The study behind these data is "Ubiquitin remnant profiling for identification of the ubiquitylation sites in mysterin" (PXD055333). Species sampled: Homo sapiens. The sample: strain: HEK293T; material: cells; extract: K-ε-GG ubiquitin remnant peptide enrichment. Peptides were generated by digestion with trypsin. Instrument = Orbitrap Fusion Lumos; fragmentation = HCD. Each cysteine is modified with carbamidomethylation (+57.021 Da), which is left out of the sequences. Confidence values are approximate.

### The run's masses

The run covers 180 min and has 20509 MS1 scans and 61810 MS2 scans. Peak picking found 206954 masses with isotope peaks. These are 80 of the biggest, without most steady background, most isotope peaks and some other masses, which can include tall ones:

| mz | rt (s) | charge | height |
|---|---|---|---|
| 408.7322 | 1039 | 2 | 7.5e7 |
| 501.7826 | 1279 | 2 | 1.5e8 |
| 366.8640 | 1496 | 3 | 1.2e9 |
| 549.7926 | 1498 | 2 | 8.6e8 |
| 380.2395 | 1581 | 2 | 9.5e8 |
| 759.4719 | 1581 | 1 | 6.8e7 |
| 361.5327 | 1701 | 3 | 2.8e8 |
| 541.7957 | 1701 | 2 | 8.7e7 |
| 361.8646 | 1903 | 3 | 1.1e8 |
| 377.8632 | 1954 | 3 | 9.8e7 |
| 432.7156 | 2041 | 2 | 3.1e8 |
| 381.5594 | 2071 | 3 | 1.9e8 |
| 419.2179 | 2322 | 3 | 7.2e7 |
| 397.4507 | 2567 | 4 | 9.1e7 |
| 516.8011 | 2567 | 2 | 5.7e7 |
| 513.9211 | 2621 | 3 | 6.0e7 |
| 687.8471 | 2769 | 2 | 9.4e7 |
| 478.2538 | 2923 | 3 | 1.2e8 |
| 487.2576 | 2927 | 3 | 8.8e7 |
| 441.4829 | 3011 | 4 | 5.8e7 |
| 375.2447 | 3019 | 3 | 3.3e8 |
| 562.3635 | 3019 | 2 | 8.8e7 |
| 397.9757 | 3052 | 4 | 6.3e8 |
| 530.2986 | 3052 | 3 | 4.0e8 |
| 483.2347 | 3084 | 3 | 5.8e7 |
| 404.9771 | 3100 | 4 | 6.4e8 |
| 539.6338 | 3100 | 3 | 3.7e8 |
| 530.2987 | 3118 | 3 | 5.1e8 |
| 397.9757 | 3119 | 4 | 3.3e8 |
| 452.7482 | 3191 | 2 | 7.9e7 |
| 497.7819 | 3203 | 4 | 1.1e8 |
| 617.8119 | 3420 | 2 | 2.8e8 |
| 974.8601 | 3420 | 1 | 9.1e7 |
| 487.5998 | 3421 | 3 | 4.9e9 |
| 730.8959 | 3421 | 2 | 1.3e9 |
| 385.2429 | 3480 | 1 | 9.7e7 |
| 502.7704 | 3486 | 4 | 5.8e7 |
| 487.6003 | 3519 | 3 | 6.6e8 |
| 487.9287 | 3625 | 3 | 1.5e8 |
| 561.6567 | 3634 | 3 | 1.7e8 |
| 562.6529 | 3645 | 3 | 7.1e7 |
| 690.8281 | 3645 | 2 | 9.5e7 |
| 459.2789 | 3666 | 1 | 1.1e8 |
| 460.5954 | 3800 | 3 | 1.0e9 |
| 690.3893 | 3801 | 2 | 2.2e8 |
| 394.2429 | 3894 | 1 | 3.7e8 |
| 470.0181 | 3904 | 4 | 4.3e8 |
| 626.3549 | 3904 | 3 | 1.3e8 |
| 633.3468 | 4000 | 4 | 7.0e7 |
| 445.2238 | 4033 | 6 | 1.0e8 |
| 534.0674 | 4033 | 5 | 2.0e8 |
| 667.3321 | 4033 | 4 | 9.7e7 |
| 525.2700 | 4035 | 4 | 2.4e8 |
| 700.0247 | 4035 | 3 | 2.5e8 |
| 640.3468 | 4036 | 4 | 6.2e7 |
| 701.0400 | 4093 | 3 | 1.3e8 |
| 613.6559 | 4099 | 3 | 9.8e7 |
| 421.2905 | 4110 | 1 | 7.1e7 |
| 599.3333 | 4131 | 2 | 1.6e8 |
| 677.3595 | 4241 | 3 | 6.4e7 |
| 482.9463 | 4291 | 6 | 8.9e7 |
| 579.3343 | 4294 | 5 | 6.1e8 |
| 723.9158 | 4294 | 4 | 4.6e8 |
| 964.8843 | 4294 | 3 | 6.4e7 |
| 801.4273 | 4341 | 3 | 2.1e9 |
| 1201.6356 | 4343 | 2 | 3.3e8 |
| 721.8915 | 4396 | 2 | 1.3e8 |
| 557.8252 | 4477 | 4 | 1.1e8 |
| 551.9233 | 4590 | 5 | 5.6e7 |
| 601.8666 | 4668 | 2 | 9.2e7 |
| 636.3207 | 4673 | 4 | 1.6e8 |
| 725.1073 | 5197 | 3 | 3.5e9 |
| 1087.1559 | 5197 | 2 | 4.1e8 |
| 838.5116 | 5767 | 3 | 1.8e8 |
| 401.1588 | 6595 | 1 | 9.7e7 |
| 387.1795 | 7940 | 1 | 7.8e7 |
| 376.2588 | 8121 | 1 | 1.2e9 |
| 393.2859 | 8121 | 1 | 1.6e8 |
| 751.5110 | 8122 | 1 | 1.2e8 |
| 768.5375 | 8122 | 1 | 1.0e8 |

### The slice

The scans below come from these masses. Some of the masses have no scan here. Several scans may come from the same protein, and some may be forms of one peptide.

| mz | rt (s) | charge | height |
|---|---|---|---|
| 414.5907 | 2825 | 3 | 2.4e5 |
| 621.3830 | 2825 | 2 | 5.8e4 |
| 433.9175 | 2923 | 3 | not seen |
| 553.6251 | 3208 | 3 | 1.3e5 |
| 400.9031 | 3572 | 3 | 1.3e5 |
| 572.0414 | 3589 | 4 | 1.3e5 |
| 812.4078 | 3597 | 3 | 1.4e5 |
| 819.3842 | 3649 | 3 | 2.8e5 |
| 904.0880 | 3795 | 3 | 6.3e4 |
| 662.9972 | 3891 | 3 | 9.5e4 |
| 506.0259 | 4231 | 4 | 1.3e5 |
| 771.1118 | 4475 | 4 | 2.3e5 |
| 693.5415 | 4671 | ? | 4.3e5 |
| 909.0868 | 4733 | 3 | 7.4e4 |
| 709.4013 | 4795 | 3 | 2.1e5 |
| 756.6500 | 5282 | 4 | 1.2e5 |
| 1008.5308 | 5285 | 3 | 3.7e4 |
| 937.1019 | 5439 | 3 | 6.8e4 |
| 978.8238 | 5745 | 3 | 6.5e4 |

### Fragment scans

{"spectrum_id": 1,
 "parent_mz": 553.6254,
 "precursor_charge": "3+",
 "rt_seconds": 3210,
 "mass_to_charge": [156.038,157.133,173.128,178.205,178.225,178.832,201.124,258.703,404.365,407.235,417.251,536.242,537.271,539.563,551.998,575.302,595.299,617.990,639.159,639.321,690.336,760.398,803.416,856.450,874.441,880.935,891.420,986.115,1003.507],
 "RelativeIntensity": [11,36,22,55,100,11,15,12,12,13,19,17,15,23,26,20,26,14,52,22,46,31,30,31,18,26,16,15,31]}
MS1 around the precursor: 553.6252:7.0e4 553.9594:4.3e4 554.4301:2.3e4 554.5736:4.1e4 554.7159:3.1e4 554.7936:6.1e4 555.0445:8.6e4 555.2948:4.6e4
Explained peaks: y5 575.302; y6 690.336; y7 803.416; y8 874.441; y9 1003.507; b2 201.124; b7 856.450; a2 173.128
Match: LSNK[GG]VEAIDVEEAK
Confidence: highly likely
Protein: DNA replication licensing factor MCM4 (MCM4, P33991)

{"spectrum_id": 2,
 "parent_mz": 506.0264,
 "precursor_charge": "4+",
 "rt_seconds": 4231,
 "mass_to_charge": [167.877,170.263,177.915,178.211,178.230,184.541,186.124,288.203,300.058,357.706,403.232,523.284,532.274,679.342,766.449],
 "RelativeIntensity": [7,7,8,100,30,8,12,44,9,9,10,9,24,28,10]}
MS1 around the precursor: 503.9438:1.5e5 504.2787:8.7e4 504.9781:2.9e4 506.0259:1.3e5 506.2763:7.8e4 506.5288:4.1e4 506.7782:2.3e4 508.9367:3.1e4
Explained peaks: y2 288.203; y3 403.232; y4 532.274; y5 679.342; b2 186.124
Match: GKTPALK[GG]YQQLFEDIR
Confidence: more likely than not
Alternatives: GK[GG]TPALKYQQLFEDIR [less likely]
Protein: DNA replication licensing factor MCM4 (MCM4, P33991)

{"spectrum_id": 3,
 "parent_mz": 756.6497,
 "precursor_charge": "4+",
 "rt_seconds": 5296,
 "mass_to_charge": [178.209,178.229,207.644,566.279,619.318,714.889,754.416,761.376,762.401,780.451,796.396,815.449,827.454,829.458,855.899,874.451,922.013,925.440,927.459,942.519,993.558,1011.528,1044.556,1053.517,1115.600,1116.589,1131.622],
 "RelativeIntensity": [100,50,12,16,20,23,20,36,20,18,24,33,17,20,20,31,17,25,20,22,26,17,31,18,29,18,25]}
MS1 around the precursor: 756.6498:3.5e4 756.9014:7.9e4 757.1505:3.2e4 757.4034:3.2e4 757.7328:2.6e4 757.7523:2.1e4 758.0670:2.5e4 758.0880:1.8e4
Explained peaks: y6 761.376; y7 874.451; y9 1044.556; y10 1115.600; y12++ 714.889; y16++ 922.013; b7 796.396; b8 925.440; b9 1053.517
Match: SVLHEVMEQQTLSIAK[GG]AGIICQLNAR
Confidence: highly likely
Protein: DNA replication licensing factor MCM4 (MCM4, P33991)

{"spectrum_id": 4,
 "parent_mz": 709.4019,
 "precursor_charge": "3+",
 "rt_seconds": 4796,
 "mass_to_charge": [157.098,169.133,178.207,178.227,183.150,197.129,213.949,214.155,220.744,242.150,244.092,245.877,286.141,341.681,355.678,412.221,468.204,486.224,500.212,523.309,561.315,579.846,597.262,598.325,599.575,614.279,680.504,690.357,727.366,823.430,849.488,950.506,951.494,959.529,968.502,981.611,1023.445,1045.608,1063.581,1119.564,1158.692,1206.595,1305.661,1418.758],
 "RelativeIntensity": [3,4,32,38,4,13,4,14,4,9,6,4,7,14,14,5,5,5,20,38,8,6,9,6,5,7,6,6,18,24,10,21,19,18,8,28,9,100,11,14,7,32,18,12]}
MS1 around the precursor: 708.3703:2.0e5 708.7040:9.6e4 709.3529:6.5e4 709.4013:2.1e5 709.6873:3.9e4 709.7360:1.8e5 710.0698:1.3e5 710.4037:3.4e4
Explained peaks: y6 849.488; y8 1045.608; y8++ 523.309; y9 1158.692; y9++ 579.846; b2 242.150; b5 598.325; b6 727.366; b8 968.502; y8-CH4SO 981.611; b7-NH3 823.430; b8-H2O 950.506; b8-NH3 951.494; b9-H2O 1063.581; a2 214.155; internal PV-CO 169.133; internal PV 197.129; internal EN 244.092; internal LENE 486.224
Match: QILENELQIPVSKM[Oxidation]LLK[GG]
Confidence: about even
Alternatives: QILENELQIPVSK[GG]M[Oxidation]LLK [about even]
Protein: FAS-associated factor 1 (FAF1, Q9UNN5)

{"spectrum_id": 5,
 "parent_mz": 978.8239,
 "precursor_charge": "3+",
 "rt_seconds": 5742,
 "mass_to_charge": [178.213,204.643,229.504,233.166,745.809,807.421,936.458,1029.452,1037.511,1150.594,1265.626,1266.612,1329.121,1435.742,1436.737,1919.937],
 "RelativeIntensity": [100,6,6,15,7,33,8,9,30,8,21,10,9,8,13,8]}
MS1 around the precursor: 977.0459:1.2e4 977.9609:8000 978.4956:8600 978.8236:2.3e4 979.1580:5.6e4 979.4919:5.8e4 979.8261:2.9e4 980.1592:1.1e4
Explained peaks: y6 807.421; y7 936.458; y8 1037.511; y9 1150.594; y10 1265.626; y12 1435.742; a2 233.166; y12 isotope 1436.737
Match: FIDPLAK[GG]EEENVGIDITEPLYMQR
Confidence: highly likely
Protein: DNA replication licensing factor MCM4 (MCM4, P33991)

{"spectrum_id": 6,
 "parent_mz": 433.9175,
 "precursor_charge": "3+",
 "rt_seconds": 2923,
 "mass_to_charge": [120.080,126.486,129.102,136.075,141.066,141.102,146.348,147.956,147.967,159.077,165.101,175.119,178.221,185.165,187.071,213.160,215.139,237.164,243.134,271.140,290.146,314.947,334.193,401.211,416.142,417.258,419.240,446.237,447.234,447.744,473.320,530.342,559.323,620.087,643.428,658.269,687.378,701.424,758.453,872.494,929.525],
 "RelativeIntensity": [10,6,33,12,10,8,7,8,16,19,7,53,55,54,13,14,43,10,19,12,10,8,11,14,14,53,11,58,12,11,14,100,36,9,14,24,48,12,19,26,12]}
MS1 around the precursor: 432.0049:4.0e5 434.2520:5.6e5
Explained peaks: y1 175.119; y2 290.146; y4 446.237; y5 559.323; y6 687.378; y7 929.525; b2 213.160; b7-NH3++ 419.240; a2 185.165
Match: LVSAK[GG]QLGVDR
Confidence: almost certain
Protein: Ribosome quality control complex subunit NEMF (NEMF, O60524)

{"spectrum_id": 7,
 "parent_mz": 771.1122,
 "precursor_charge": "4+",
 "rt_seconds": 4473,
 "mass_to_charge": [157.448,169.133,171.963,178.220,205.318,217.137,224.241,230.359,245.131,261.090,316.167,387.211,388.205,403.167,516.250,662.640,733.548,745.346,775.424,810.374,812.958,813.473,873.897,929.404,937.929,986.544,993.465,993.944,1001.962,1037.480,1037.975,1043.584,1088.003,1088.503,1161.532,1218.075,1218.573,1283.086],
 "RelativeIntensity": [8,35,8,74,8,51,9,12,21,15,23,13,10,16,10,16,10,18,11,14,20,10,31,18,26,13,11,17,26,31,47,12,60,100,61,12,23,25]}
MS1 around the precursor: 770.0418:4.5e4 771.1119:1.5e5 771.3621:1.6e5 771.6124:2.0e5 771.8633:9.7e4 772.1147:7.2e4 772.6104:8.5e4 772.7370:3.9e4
Explained peaks: y11++ 745.346; y13++ 873.897; y14++ 937.929; y15++ 1001.962; y16++ 1037.480; y17++ 1088.003; y18++ 1161.532; y19++ 1218.075; b2 245.131; b3 316.167; b4 387.211; y14-NH3++ 929.404; a2 217.137; internal ME 261.090; internal AAME 403.167; y16++ isotope 1037.975; y17++ isotope 1088.503; y19++ isotope 1218.573
Match: LMAAMEIFTAQQQEDIK[GG]DEDEREAR
Confidence: highly likely
Protein: FAS-associated factor 1 (FAF1, Q9UNN5)

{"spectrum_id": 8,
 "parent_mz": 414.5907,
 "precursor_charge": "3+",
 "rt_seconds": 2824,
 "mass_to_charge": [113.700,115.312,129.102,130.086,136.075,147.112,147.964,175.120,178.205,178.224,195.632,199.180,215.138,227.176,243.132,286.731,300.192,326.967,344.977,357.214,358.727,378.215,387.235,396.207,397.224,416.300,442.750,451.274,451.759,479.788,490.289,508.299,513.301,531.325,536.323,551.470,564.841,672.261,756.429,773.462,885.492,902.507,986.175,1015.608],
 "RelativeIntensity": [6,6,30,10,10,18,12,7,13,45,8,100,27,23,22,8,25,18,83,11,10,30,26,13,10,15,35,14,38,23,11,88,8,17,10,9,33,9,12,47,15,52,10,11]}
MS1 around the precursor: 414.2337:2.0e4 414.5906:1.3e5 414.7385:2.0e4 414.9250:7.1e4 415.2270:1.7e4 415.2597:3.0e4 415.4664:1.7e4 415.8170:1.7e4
Explained peaks: y1 147.112; y3 416.300; y4 531.325; y5 773.462; y5++ 387.235; y6 902.507; y6++ 451.759; y7++ 508.299; y8++ 564.841; b2 227.176; y1-H2O 129.102; y1-NH3 130.086; y5-NH3 756.429; y6-NH3 885.492; y6-H2O++ 442.750; a2 199.180; internal LE-CO 215.138; internal LE 243.132
Match: LLLEK[GG]DRLK
Confidence: almost certain
Protein: Isoform 2 of Myomegalin (PDE4DIP, Q5VU43-2) (or a close relative)

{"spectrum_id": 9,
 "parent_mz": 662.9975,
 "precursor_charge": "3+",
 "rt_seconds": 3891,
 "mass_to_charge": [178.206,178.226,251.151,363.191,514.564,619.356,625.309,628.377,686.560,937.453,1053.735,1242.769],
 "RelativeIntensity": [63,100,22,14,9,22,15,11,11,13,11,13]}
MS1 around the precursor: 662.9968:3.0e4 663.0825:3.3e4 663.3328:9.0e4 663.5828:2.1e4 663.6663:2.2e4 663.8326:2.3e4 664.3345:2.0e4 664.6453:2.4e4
Explained peaks: y3 363.191; y15++ 937.453; b2 251.151
Match: LHGLDEEAEQK[GG]LFSEK
Confidence: about even
Protein: DNA replication licensing factor MCM4 (MCM4, P33991), if the peptide is right

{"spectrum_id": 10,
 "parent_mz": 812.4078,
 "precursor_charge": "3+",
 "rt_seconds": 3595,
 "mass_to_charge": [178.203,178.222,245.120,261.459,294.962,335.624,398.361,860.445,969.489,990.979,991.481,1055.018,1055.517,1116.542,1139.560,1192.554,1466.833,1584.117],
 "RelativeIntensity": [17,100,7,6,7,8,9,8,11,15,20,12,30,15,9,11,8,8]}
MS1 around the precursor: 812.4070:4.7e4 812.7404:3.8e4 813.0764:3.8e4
Explained peaks: y10 1055.517; y11 1192.554; y17++ 990.979; y18++ 1055.018; y17++ isotope 991.481
Match: GGVIQSVSSWK[GG]HGSGTQYVSTR
Confidence: about even
Protein: Protein ARK2N (ARK2N, Q96B23), if the peptide is right

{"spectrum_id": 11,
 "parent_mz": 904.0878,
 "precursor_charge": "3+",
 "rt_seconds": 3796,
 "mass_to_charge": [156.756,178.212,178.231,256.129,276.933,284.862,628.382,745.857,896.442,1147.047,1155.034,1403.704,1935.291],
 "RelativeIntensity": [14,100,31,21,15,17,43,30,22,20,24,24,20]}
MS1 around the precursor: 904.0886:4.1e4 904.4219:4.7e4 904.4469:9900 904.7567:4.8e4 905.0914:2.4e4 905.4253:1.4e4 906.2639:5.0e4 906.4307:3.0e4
Explained peaks: y6 628.382; y13++ 745.857; y16++ 896.442; y20++ 1155.034; b3-H2O 256.129
Match: SSVQEECVSTISSSK[GG]DEDPLAATR
Confidence: about even
Protein: tRNA methyltransferase 10 homolog C (TRMT10C, Q7L0Y3), if the peptide is right

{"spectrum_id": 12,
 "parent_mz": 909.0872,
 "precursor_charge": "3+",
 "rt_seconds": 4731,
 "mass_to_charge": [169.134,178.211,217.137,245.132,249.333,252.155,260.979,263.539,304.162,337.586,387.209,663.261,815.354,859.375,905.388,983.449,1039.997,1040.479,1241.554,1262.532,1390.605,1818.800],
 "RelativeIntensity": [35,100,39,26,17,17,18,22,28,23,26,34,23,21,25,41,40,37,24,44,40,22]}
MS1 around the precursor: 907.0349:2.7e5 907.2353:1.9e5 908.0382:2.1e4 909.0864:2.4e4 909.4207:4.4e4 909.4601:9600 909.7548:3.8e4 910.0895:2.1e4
Against scan 7, this peptide measures about 356.18 Da lighter. Shared peaks include that scan's b2 and b4. Shifted by that mass, divided by the ion's charge: scan 7's y16++ to 859.375 (y13++ here), y18++ to 983.449 (y15++ here), y19++ to 1039.997 (y16++ here).
Explained peaks: y2 304.162; y5 663.261; y6 905.388; y9 1262.532; y10 1390.605; y13++ 859.375; y14 1818.800; y15++ 983.449; y16++ 1039.997; b2 245.132; b4 387.209; y12-NH3++ 815.354; a2 217.137
Match: LMAAMEIFTAQQQEDIK[GG]DEDER
Confidence: almost certain
Protein: FAS-associated factor 1 (FAF1, Q9UNN5)

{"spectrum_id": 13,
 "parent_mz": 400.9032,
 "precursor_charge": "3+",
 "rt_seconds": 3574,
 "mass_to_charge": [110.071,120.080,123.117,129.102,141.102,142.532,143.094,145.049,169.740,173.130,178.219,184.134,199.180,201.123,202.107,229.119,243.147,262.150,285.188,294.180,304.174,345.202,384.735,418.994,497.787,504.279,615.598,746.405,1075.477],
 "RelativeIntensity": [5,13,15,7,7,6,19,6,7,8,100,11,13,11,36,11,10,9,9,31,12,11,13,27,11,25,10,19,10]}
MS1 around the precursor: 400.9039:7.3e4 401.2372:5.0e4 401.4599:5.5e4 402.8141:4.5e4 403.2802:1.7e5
Explained peaks: y2 262.150; y4 504.279; y5 746.405; b2 229.119; a2 201.123
Match: VELLK[GG]ELSR
Confidence: more likely than not
Protein: DNA replication licensing factor MCM4 (MCM4, P33991), if the peptide is right

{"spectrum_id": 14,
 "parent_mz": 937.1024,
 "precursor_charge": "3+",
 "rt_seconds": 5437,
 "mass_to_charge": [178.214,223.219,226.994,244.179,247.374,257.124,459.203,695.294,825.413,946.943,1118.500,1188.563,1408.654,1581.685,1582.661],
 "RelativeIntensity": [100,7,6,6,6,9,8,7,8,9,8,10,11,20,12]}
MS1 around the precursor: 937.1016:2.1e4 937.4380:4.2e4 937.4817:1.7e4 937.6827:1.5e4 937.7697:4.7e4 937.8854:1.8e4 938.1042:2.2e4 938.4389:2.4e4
Explained peaks: y5 825.413; y8 1188.563; y11 1581.685; b3 257.124; b5 459.203
Match: GAQAMQFGQPLVFDMAYENYMK[GG]R
Confidence: about even
Protein: tRNA methyltransferase 10 homolog C (TRMT10C, Q7L0Y3), if the peptide is right

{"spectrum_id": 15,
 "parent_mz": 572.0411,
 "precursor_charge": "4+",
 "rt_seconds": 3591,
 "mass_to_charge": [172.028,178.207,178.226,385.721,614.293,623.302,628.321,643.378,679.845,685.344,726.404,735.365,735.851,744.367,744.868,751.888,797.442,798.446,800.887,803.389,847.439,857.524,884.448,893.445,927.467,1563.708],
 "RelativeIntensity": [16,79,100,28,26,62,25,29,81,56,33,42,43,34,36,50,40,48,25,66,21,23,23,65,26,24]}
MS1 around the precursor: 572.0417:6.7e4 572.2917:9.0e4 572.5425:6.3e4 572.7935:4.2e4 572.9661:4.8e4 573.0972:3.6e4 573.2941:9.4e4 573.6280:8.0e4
Explained peaks: y7 893.445; y10++ 623.302; y11++ 679.845; y12++ 744.367; b5 685.344; b7 927.467; b10++ 628.321; y10-H2O++ 614.293; y12-H2O++ 735.365; y12-NH3++ 735.851; y12++ isotope 744.868
Match: K[GG]HTGFLEISQHSQEFINR
Confidence: highly likely
Protein: tRNA methyltransferase 10 homolog C (TRMT10C, Q7L0Y3)

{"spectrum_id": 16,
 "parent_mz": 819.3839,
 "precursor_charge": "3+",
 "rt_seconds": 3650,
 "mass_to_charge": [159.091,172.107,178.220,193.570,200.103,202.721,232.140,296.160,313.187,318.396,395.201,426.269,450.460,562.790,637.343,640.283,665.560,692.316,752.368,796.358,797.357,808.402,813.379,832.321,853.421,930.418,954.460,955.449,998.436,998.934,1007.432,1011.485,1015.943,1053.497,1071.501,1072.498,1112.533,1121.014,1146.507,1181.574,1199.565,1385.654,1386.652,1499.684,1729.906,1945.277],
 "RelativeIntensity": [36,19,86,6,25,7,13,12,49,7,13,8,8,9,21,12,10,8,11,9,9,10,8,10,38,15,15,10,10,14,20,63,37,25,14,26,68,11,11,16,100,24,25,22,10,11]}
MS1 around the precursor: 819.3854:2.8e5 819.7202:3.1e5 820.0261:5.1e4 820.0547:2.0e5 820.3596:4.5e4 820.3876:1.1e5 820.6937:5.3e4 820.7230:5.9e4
Explained peaks: y2 232.140; y3 395.201; y4 637.343; y5 752.368; y6 853.421; y7 954.460; y8 1011.485; y9 1112.533; y10 1199.565; y11 1385.654; y12 1499.684; y18++ 1015.943; b2 200.103; b3 313.187; b4 426.269; b11 1071.501; y18-NH3++ 1007.432; b3-NH3 296.160; b11-H2O 1053.497; a2 172.107; parent-H2O+++ 813.379; imm. W 159.091; y11 isotope 1386.652
Match: QALLGDSGSQNWSTGTTDK[GG]YGR
Confidence: almost certain
Protein: Syntaxin-6 (STX6, O43752)

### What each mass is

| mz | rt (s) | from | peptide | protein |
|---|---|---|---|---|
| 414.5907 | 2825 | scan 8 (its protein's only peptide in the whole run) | LLLEK[GG]DRLK | PDE4DIP (or a close relative) (rests on one peptide) |
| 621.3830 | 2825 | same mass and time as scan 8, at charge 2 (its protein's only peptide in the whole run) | LLLEK[GG]DRLK | PDE4DIP (or a close relative) (rests on one peptide) |
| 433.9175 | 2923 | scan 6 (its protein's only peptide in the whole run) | LVSAK[GG]QLGVDR | NEMF (rests on one peptide) |
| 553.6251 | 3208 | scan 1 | LSNK[GG]VEAIDVEEAK | MCM4 |
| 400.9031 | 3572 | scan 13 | VELLK[GG]ELSR (uncertain) | MCM4, if the peptide is right |
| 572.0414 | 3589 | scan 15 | K[GG]HTGFLEISQHSQEFINR | TRMT10C |
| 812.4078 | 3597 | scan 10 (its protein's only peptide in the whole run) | GGVIQSVSSWK[GG]HGSGTQYVSTR (uncertain) | ARK2N, if the peptide is right (rests on one peptide) |
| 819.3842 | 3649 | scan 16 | QALLGDSGSQNWSTGTTDK[GG]YGR | STX6 |
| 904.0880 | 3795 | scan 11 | SSVQEECVSTISSSK[GG]DEDPLAATR (uncertain) | TRMT10C, if the peptide is right |
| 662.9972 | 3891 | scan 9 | LHGLDEEAEQK[GG]LFSEK (uncertain) | MCM4, if the peptide is right |
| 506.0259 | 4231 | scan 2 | GKTPALK[GG]YQQLFEDIR (site uncertain) | MCM4 |
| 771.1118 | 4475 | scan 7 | LMAAMEIFTAQQQEDIK[GG]DEDEREAR | FAF1 |
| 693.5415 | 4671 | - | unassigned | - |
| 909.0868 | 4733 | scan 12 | LMAAMEIFTAQQQEDIK[GG]DEDER | FAF1 |
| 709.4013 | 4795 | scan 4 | QILENELQIPVSKM[Oxidation]LLK[GG] (site uncertain) | FAF1 |
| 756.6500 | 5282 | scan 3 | SVLHEVMEQQTLSIAK[GG]AGIICQLNAR | MCM4 |
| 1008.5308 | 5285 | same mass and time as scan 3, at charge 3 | SVLHEVMEQQTLSIAK[GG]AGIICQLNAR | MCM4 |
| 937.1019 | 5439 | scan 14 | GAQAMQFGQPLVFDMAYENYMK[GG]R (uncertain) | TRMT10C, if the peptide is right |
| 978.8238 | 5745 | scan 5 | FIDPLAK[GG]EEENVGIDITEPLYMQR | MCM4 |

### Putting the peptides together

- Scans 1, 2, 3 and 5: 4 peptides of DNA replication licensing factor MCM4 (MCM4, P33991). These scans cover residues 173-196, 585-610, 749-762 and 813-828 of its 863 residues. Scans 9 and 13 may belong here too.
- Scans 4, 7 and 12: 3 peptides of FAS-associated factor 1 (FAF1, Q9UNN5). These scans cover residues 127-143 and 480-504 of its 650 residues.